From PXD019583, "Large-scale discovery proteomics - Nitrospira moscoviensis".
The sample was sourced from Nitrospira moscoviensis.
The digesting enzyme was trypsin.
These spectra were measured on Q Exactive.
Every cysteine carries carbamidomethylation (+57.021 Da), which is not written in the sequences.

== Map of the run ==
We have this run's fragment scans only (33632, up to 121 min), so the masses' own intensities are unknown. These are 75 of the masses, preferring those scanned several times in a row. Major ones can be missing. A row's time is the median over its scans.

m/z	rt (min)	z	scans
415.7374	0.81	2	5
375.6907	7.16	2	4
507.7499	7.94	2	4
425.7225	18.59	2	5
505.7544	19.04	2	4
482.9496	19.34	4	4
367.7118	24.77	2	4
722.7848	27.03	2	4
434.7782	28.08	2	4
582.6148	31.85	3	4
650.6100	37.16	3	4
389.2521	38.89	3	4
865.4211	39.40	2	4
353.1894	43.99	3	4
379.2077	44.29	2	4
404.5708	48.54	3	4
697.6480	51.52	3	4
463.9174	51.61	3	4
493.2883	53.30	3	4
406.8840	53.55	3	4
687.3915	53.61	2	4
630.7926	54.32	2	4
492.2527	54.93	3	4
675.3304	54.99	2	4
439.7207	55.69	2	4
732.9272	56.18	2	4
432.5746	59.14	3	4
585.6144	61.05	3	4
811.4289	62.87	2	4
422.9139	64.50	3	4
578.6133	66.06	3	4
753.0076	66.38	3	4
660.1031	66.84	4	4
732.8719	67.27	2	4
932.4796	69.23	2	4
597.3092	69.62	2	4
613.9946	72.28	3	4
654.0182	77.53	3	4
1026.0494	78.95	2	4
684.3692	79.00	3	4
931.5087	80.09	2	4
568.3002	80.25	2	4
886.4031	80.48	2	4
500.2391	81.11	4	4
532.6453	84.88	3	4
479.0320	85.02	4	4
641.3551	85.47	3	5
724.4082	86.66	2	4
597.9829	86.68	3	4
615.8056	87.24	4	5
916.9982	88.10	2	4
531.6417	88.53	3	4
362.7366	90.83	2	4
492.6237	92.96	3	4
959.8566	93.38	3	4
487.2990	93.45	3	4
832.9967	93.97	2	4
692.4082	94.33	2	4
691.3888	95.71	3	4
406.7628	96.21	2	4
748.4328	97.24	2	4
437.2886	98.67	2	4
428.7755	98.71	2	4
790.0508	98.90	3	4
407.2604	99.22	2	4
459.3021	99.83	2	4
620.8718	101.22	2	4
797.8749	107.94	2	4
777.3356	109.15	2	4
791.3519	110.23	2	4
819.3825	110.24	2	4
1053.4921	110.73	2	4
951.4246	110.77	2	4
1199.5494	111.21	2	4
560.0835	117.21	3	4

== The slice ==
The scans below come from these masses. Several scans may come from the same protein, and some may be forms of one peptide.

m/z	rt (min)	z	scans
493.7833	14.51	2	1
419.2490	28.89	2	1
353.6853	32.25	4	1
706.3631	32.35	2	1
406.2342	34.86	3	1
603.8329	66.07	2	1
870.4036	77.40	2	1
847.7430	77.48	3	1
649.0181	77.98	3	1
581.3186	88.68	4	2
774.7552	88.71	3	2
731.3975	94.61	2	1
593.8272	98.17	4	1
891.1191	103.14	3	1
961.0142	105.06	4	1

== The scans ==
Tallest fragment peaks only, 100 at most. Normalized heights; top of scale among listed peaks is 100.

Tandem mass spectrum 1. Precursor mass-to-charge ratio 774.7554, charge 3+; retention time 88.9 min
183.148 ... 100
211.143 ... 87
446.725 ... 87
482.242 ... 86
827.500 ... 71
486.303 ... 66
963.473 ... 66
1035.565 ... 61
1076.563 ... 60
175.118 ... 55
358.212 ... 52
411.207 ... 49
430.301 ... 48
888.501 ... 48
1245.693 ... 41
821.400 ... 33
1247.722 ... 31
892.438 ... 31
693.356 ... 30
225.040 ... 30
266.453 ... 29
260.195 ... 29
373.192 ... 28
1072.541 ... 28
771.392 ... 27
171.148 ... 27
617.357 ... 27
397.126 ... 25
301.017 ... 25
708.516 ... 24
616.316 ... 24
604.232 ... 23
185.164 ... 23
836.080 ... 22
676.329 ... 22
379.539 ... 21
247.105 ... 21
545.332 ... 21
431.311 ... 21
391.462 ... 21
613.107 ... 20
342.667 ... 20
Peak annotations: 183.15 [internal LP-CO], 211.14 [internal LP], 260.20 [y2], 358.21 [internal PLF], 411.21 [b7++], 430.30 [y4], 446.73 [b8++], 482.24 [b9++], 545.33 [y5], 693.36 [b6], 821.40 [b7], 888.50 [y8], 892.44 [b8], 963.47 [b9], 1035.57 [y9], 1076.56 [b10], 1245.69 [y11]
Peptide call: FSHAHLQAALPLFLETDGLLK selected as M+1, 99%

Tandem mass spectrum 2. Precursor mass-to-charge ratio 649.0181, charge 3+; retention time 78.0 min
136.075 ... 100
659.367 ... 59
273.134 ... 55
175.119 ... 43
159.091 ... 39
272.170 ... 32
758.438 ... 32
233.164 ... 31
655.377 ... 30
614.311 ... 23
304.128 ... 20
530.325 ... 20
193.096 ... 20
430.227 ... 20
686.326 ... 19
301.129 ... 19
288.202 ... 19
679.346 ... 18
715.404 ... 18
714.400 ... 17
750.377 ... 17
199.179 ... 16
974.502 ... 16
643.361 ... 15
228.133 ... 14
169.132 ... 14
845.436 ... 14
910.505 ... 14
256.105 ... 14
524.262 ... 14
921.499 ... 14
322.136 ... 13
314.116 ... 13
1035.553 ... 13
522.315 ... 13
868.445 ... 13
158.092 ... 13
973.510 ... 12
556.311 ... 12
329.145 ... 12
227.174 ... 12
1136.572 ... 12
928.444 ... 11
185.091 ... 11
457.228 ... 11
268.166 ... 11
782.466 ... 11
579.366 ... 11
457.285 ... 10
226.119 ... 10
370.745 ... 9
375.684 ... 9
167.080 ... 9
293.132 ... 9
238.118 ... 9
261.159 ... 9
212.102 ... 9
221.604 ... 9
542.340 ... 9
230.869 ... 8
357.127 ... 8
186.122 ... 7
Peak annotations: 136.08 [immonium Y], 158.09 [y1-NH3], 175.12 [y1], 288.20 [y2], 329.15 [internal VND], 530.33 [y4], 556.31 [b5], 655.38 [b6], 659.37 [y5], 758.44 [y6], 910.51 [b9], 921.50 [y7], 1035.55 [y8]
Peptide call: KVVNDVPSANYVEELLR, 99%

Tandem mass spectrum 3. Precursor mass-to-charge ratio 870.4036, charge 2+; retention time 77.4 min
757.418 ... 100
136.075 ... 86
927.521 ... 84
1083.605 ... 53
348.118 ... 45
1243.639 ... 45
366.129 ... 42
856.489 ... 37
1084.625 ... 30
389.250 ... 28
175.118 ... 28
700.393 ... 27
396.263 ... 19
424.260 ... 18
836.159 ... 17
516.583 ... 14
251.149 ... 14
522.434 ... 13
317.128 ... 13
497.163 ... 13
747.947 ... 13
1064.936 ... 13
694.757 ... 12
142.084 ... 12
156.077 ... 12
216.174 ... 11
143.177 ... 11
Peak annotations: 136.08 [immonium Y], 175.12 [y1], 317.13 [internal CGV], 348.12 [b3-H2O], 366.13 [b3], 389.25 [y3], 497.16 [b4], 700.39 [y6], 757.42 [y7], 856.49 [y8], 927.52 [y9], 1083.61 [y11], 1243.64 [y12]
Peptide call: DSYMCGVAVGPVDLTR, 99%

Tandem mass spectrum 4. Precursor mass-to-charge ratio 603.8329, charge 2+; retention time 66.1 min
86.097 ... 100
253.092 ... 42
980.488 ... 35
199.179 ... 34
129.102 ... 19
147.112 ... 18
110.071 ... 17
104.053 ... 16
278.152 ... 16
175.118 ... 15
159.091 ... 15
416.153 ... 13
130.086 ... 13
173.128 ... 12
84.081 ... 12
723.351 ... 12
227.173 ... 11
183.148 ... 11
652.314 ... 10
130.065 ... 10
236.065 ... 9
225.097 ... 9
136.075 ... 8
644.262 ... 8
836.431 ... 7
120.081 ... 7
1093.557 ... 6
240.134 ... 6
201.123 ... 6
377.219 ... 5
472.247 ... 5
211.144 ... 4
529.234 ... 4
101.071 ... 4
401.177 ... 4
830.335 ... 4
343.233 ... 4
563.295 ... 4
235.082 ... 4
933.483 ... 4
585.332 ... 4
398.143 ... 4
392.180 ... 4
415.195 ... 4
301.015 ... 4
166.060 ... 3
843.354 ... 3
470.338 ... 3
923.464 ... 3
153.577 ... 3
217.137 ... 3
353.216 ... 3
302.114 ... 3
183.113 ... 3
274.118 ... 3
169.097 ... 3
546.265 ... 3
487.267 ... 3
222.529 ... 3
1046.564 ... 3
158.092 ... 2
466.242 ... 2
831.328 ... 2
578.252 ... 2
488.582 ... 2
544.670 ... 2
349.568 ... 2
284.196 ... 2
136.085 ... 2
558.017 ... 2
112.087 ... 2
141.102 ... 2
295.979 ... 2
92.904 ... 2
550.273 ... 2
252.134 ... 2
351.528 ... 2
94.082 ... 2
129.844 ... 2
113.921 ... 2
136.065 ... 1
Peak annotations: 86.10 [immonium L/I], 101.07 [immonium Q], 112.09 [immonium R-NH3], 136.08 [immonium Y], 158.09 [y1-NH3], 159.09 [immonium W], 173.13 [internal SL-CO], 175.12 [y1], 183.11 [internal SL-H2O], 199.18 [a2], 201.12 [internal SL], 227.17 [b2], 284.20 [b3], 353.22 [b4-H2O], 466.24 [y3], 652.31 [y4], 723.35 [y5], 836.43 [y6], 923.46 [y7], 980.49 [y8], 1093.56 [y9]
Peptide call: ILGSLAWQYR, 99%
Likely co-fragmented peptide: DHYLDWVMK (2+, m/z 603.78): 147.11 [y1], 253.09 [b2], 278.15 [y2], 377.22 [y3], 416.15 [b3], 529.23 [b4], 563.30 [y4], 644.26 [b5], 830.34 [b6]

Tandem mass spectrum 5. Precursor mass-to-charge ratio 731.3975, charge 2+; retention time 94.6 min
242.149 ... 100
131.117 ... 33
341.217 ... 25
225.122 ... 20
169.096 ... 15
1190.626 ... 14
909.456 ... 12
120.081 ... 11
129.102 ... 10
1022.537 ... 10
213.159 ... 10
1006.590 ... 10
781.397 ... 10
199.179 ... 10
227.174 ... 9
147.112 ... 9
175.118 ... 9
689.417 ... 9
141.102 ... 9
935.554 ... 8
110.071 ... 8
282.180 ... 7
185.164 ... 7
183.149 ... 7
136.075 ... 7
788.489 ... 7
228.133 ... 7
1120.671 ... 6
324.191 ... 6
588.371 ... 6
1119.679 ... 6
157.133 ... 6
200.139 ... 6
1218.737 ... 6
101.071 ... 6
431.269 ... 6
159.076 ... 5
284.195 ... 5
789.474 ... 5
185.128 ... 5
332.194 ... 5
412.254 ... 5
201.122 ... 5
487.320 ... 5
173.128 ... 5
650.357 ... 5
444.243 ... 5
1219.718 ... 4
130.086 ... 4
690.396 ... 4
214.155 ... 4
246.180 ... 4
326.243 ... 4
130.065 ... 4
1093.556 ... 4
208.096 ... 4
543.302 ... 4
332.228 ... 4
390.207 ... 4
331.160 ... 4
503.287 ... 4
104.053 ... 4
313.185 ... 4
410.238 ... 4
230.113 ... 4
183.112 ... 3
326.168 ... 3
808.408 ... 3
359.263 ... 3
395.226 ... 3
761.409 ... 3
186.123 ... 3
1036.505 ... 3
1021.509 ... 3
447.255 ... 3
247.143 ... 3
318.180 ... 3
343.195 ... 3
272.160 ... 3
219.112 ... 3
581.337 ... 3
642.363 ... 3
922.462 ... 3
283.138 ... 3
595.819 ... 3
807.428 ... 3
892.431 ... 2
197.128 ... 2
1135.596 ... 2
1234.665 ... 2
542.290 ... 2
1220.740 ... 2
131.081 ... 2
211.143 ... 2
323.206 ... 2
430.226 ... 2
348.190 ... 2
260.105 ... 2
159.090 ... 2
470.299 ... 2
Peak annotations: 101.07 [immonium Q], 104.05 [immonium M], 120.08 [immonium F], 131.08 [a2], 159.08 [b2], 175.12 [y1], 272.16 [b3], 390.21 [y3], 503.29 [y4], 595.82 [y10++], 650.36 [y5], 781.40 [y6], 892.43 [y7-NH3], 909.46 [y7], 1022.54 [y8], 1190.63 [y10]
Peptide call: TGLPALQMFLNTR, 90%
Likely co-fragmented peptide: LQVLAFVTTQLVK (2+, m/z 730.45): 147.11 [y1], 242.15 [b2], 246.18 [y2], 341.22 [b3], 359.26 [y3], 487.32 [y4], 588.37 [y5], 689.42 [y6], 935.55 [y8], 1006.59 [y9], 1218.74 [y11]

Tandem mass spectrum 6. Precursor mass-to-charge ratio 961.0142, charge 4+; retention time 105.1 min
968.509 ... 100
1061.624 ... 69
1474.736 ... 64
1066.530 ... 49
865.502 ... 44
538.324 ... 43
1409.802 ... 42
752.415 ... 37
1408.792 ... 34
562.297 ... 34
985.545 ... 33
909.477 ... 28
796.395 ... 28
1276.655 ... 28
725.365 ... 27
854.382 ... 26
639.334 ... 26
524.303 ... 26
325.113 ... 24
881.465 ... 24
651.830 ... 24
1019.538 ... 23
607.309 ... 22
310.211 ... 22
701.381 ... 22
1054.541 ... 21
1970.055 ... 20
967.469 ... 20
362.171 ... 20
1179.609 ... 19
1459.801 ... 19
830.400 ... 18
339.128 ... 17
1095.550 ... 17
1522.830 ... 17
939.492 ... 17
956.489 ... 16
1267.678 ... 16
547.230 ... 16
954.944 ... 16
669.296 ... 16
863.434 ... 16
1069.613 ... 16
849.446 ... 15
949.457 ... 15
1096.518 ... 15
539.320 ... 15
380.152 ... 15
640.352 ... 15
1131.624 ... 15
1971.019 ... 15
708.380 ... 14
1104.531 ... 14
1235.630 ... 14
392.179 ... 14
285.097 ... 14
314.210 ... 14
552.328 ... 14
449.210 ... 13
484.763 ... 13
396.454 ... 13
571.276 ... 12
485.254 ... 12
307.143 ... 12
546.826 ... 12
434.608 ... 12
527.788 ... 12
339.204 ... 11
Peak annotations: 310.21 [internal LPV], 314.21 [b3], 392.18 [internal LDY], 449.21 [internal PVDH], 524.30 [y4], 538.32 [internal PVLLD], 562.30 [internal PVDHL], 639.33 [y5], 701.38 [internal PVLLDY], 752.42 [y6], 863.43 [b8-H2O], 865.50 [y7], 881.47 [b8], 956.49 [p-H2O++++], 968.51 [y25+++], 985.55 [y17++], 1061.62 [y9], 1066.53 [b10], 1179.61 [b11], 1267.68 [y22++], 1408.79 [y12], 1409.80 [y12 isotope], 1970.06 [y17]
Peptide call: VLTMDLHAGQIQGFFNVPVDHLYALPVLLDYITK, 90%

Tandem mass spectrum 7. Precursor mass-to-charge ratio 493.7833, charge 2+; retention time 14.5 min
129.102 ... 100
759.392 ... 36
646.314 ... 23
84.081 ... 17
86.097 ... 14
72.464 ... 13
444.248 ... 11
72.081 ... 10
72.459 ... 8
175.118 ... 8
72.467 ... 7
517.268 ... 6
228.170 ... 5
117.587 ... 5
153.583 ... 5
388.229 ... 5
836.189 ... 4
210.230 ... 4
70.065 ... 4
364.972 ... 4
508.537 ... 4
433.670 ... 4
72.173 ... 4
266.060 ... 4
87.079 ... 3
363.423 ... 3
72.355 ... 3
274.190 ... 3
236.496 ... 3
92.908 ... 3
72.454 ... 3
Peak annotations: 72.08 [immonium V], 84.08 [immonium K-NH3], 86.10 [immonium L/I], 175.12 [y1], 228.17 [b2], 274.19 [y2], 388.23 [y3], 444.25 [y7++], 517.27 [y4], 646.31 [y5], 759.39 [y6]
Peptide call: VKIEENVR, 99%

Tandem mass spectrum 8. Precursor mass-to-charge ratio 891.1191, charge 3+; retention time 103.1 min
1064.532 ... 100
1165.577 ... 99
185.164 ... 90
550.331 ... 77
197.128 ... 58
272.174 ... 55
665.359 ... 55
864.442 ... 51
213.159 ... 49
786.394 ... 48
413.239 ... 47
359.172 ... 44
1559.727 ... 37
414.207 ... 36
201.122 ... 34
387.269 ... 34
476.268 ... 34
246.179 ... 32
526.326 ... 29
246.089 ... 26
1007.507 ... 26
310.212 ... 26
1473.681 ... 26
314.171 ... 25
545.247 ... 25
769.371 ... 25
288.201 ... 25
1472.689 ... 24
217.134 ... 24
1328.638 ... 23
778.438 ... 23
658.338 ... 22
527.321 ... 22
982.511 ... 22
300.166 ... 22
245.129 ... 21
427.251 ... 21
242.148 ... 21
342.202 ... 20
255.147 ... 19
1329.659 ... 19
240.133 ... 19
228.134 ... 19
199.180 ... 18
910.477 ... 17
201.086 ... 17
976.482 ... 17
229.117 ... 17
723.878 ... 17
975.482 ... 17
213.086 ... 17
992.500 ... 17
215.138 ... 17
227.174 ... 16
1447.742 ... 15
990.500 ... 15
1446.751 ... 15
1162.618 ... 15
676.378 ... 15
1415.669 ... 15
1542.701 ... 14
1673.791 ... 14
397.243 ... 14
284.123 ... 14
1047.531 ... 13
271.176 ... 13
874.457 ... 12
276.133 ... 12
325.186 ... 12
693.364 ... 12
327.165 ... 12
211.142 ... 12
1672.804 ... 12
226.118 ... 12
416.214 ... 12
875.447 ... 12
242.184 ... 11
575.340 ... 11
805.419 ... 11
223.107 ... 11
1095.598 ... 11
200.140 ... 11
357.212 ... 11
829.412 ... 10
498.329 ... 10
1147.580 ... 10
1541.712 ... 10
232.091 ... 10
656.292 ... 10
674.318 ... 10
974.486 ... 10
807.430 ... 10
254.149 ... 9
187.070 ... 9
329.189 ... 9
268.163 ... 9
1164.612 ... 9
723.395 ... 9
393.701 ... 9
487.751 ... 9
Peak annotations: 232.09 [internal SGS], 271.18 [y2-NH3], 272.17 [a2], 288.20 [y2], 300.17 [b2], 357.21 [internal VISG], 359.17 [internal LNM], 387.27 [y3], 413.24 [internal P[+15.9949]VIS], 414.21 [b3], 545.25 [b4], 550.33 [y4], 658.34 [b5], 665.36 [y5], 769.37 [b6-NH3], 778.44 [y6], 786.39 [b6], 875.45 [y7-NH3], 1007.51 [y8], 1064.53 [y9], 1147.58 [y10-H2O], 1165.58 [y10], 1328.64 [y11], 1415.67 [y12], 1472.69 [y13], 1473.68 [y13 isotope], 1541.71 [y14-H2O], 1542.70 [y14-NH3], 1559.73 [y14], 1672.80 [y15]
Peptide call: WLNMLQP[+15.9949]VISGSYTGDNLDYVLR selected as M+1, 85%

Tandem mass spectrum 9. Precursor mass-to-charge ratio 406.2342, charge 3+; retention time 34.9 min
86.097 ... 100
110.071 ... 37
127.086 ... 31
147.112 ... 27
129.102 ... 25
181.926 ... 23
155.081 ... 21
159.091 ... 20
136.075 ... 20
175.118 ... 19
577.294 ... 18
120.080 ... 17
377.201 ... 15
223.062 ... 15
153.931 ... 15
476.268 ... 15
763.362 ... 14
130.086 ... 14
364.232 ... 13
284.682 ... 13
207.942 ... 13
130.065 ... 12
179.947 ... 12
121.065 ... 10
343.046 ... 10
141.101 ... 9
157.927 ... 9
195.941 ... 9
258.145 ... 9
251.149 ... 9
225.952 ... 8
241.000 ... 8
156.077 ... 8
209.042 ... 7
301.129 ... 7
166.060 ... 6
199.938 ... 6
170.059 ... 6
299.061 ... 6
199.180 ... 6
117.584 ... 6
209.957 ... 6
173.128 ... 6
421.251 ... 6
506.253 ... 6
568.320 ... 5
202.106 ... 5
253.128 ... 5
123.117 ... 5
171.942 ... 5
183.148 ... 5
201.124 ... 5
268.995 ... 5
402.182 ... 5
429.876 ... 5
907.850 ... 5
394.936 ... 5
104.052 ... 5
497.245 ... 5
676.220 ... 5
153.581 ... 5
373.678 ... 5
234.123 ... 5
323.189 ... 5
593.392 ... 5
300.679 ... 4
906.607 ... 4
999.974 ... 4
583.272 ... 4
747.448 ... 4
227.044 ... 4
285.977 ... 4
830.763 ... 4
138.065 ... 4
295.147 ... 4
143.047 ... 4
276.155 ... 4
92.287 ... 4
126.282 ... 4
Peak annotations: 86.10 [immonium L/I], 110.07 [immonium H], 129.10 [y1-H2O], 130.09 [y1-NH3], 136.08 [immonium Y], 147.11 [y1], 199.18 [a2], 258.15 [y2-H2O], 276.16 [y2], 364.23 [b3], 377.20 [y3], 476.27 [y4]
Peptide call: LIHYTIVTEK, 98%

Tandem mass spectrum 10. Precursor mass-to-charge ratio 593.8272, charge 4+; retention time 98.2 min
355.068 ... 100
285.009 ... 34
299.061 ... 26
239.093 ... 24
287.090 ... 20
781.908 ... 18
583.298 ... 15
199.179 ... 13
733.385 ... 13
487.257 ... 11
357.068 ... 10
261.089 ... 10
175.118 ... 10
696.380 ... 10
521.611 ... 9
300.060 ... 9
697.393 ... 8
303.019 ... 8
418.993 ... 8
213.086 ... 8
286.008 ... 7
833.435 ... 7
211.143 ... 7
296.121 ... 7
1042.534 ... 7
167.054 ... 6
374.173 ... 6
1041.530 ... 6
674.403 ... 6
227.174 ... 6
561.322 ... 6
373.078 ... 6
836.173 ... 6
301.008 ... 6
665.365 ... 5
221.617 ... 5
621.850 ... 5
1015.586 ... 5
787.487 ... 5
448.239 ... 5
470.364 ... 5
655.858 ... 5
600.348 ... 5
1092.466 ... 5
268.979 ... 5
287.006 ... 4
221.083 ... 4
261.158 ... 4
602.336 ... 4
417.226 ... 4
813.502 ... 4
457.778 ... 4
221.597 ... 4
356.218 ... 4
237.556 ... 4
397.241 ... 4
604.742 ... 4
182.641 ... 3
Peak annotations: 175.12 [y1], 199.18 [a2], 227.17 [b2], 374.17 [internal LME], 417.23 [y6++], 487.26 [b4], 521.61 [y13+++], 583.30 [y4], 600.35 [b5], 696.38 [y5], 697.39 [b6], 733.39 [y12++], 781.91 [y13++], 833.44 [y6], 1041.53 [y8], 1042.53 [y8 isotope]
Peptide call: ILMEIPLPPDLVAHHIFFNR, 99%

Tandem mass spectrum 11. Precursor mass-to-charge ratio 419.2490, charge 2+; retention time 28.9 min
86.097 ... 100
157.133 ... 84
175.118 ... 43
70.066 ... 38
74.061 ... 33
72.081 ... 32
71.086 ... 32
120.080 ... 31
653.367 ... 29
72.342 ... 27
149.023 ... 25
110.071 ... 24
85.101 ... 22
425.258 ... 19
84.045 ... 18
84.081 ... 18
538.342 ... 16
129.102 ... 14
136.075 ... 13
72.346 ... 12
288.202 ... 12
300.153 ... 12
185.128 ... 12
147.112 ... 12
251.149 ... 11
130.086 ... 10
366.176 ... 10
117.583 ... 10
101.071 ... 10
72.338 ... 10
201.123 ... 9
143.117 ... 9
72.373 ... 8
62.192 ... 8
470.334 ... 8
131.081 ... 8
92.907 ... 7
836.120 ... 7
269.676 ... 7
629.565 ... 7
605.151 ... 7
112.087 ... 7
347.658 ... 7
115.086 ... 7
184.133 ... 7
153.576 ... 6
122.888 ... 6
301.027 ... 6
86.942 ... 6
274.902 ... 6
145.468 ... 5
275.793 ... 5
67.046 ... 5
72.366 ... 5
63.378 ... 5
Peak annotations: 86.10 [immonium L/I], 110.07 [immonium H], 112.09 [immonium R-NH3], 157.13 [a2], 175.12 [y1], 185.13 [b2], 269.68 [y4++], 288.20 [y2], 300.15 [b3], 366.18 [internal DIH], 425.26 [y3], 538.34 [y4], 653.37 [y5]
Peptide call: AIDIHLR, 99%

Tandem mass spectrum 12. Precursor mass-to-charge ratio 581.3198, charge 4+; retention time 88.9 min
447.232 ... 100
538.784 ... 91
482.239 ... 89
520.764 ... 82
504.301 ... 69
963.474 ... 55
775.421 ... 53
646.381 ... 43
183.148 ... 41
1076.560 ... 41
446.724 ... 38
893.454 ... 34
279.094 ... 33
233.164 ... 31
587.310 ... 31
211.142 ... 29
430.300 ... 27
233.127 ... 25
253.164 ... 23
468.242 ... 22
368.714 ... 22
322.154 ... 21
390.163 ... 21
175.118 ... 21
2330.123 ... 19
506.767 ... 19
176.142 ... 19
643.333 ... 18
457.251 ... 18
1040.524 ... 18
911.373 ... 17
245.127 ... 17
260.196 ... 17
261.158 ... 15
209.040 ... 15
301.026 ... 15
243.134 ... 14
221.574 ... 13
Peak annotations: 260.20 [y2], 430.30 [y4], 446.72 [b8++], 482.24 [b9++], 538.78 [b10++], 587.31 [b11++], 646.38 [y6], 775.42 [y7], 963.47 [b9], 1076.56 [b10]
Peptide call: FSHAHLQAALPLFLETDGLLK selected as M+1, 90%

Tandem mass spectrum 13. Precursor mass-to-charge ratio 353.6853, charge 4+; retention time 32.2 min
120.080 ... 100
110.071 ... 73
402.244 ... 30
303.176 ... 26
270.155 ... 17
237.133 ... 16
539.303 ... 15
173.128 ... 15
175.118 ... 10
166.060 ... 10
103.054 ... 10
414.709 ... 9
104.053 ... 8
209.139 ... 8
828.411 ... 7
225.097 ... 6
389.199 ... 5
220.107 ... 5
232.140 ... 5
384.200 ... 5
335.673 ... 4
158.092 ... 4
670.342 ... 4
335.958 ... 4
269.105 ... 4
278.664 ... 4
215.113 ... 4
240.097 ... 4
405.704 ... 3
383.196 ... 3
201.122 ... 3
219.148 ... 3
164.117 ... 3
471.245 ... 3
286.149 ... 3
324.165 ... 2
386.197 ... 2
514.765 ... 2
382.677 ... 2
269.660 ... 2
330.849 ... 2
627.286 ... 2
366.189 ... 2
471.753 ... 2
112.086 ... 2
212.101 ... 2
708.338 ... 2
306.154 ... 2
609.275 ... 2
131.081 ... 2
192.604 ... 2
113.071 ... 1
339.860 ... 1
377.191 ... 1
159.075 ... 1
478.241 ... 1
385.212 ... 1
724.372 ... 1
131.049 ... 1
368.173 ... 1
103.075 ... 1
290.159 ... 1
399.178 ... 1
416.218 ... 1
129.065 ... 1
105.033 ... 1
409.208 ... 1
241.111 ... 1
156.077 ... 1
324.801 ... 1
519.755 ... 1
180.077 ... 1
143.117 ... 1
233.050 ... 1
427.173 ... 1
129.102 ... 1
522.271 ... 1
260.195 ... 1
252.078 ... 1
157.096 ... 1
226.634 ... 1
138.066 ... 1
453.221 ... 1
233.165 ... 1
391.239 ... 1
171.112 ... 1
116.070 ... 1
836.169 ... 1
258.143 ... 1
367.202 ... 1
Peak annotations: 104.05 [immonium M], 110.07 [immonium H], 112.09 [immonium R-NH3], 120.08 [immonium F], 129.07 [internal AG], 131.08 [internal GT-CO], 143.12 [internal LG-CO], 158.09 [y1-NH3], 159.08 [internal GT], 171.11 [internal LG], 173.13 [internal SL-CO], 175.12 [y1], 192.60 [b3++], 201.12 [internal SL], 209.14 [internal VH-CO], 215.11 [y2-NH3], 219.15 [a2], 225.10 [internal HS], 232.14 [y2], 237.13 [internal VH], 241.11 [internal MH-CO], 258.14 [internal SLG], 269.11 [internal MH], 270.16 [y5++], 286.15 [y3-NH3], 303.18 [y3], 306.15 [internal VHS-H2O], 324.17 [internal VHS], 335.67 [y6++], 366.19 [b3-H2O], 368.17 [internal MHV], 377.19 [y7-H2O++], 384.20 [b3], 386.20 [y7++], 389.20 [y11+++], 402.24 [y4], 405.70 [y8-H2O++], 414.71 [y8++], 427.17 [internal GTMH], 453.22 [b4-H2O], 471.25 [p+++], 514.77 [y10++], 522.27 [y5-NH3], 539.30 [y5], 670.34 [y6], 724.37 [b7-H2O], 828.41 [y8]
Peptide call: FVHSLGTMHVAGR, 99%

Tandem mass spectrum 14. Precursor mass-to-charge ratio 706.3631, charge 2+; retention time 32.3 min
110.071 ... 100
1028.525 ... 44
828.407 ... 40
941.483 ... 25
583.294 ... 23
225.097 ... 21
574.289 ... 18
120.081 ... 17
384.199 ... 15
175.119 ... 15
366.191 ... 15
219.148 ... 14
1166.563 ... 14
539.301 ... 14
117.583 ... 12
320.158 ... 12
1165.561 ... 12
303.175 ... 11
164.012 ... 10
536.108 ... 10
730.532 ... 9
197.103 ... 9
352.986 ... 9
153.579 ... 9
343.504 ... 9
Same neutral mass as scan 13, in a different charge state and at about the same time. Shared peaks include scan 13's b3, y1, y3, y5 and y8.
Peak annotations: 110.07 [immonium H], 120.08 [immonium F], 175.12 [y1], 197.10 [internal HS-CO], 219.15 [a2], 225.10 [internal HS], 303.18 [y3], 366.19 [b3-H2O], 384.20 [b3], 539.30 [y5], 574.29 [y11-H2O++], 583.29 [y11++], 828.41 [y8], 941.48 [y9], 1028.53 [y10]
Peptide call: FVHSLGTMHVAGR, 99%

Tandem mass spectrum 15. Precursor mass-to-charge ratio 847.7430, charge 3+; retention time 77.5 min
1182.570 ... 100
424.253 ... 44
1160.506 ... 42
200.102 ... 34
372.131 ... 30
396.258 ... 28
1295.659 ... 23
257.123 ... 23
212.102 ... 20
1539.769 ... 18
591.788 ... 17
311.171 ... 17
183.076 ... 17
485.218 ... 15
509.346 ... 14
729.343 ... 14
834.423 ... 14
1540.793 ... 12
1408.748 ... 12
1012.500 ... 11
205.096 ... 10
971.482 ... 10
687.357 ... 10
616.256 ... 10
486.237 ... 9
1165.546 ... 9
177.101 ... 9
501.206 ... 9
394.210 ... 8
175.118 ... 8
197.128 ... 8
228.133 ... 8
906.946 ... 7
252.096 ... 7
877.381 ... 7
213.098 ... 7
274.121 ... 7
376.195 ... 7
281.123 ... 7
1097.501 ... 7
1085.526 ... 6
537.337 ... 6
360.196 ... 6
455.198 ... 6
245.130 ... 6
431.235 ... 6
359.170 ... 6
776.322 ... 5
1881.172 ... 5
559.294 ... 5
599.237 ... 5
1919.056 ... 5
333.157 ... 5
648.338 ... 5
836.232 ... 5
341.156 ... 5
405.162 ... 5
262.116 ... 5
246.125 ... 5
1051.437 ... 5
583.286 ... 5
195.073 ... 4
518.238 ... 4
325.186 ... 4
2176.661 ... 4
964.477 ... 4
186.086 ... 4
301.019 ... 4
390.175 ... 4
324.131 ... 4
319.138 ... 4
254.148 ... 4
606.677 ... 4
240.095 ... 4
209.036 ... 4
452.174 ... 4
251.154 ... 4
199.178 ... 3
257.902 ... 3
Peak annotations: 175.12 [y1], 177.10 [internal GF-CO], 183.08 [b2-NH3], 186.09 [internal QG], 200.10 [b2], 205.10 [internal GF], 212.10 [internal NP], 240.10 [b3-NH3], 245.13 [internal IM], 246.13 [internal CI-CO], 257.12 [b3], 262.12 [internal FN], 274.12 [internal CI], 319.14 [internal GFN], 325.19 [internal LPN], 333.16 [internal QGF], 359.17 [internal FNP], 360.20 [y3], 372.13 [internal PNC], 405.16 [internal CIM], 431.24 [y4], 485.22 [internal PNCI], 486.24 [y8++], 501.21 [b5-NH3], 518.24 [b5], 559.29 [y5], 583.29 [y10-NH3++], 591.79 [y10++], 616.26 [internal PNCIM], 648.34 [y11++], 687.36 [y6], 729.34 [b7], 834.42 [y7], 906.95 [y15++], 971.48 [y8], 1012.50 [y17++], 1085.53 [y9], 1165.55 [y10-NH3], 1182.57 [y10], 1295.66 [y11], 1408.75 [y12], 1539.77 [y13]
Peptide call: AQGFNPNCIMLLPNHFQQAGQR, 99%

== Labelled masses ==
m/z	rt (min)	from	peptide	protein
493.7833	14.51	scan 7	VKIEENVR	prsA
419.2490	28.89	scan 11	AIDIHLR	HD/PDEase domain-containing protein (A0A0K2GH56)
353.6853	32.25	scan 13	FVHSLGTMHVAGR	HD/PDEase domain-containing protein (A0A0K2GH56)
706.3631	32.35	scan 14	FVHSLGTMHVAGR	HD/PDEase domain-containing protein (A0A0K2GH56)
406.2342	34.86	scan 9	LIHYTIVTEK	HD/PDEase domain-containing protein (A0A0K2GH56)
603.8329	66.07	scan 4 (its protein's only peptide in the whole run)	ILGSLAWQYR	holA (rests on one peptide)
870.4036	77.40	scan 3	DSYMCGVAVGPVDLTR	HD/PDEase domain-containing protein (A0A0K2GH56)
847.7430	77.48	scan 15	AQGFNPNCIMLLPNHFQQAGQR	YncE family protein (A0A0K2GCH2)
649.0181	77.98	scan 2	KVVNDVPSANYVEELLR	HD/PDEase domain-containing protein (A0A0K2GH56)
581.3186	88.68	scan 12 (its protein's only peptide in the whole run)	FSHAHLQAALPLFLETDGLLK selected as M+1	holA (rests on one peptide)
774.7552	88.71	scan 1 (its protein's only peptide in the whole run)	FSHAHLQAALPLFLETDGLLK selected as M+1	holA (rests on one peptide)
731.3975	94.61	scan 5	TGLPALQMFLNTR	HD/PDEase domain-containing protein (A0A0K2GH56)
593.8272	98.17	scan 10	ILMEIPLPPDLVAHHIFFNR	YncE family protein (A0A0K2GCH2)
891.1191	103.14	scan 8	WLNMLQP[+15.9949]VISGSYTGDNLDYVLR selected as M+1	HD/PDEase domain-containing protein (A0A0K2GH56)
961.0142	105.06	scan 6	VLTMDLHAGQIQGFFNVPVDHLYALPVLLDYITK	prsA

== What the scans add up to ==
- Scans 1, 4 and 12: 2 peptides of DNA polymerase III subunit delta (holA, A0A0K2GJ29). These scans cover residues 246-255 and 291-311 of its 370 residues.
- Scans 2, 3, 5, 8, 9, 11, 13 and 14: 7 peptides of HD/PDEase domain-containing protein (NITMOv2_3545, A0A0K2GH56). These scans cover residues 74-86, 97-113, 198-246, 253-265 and 280-286 of its 472 residues.
- Scans 6 and 7: 2 peptides of Ribose-phosphate pyrophosphokinase (prsA, A0A0K2G8Y7). These scans cover residues 43-50 and 125-158 of its 313 residues.
- Scans 10 and 15: 2 peptides of YncE family protein (NITMOv2_1877, A0A0K2GCH2). These scans cover residues 59-78 and 365-386 of its 392 residues.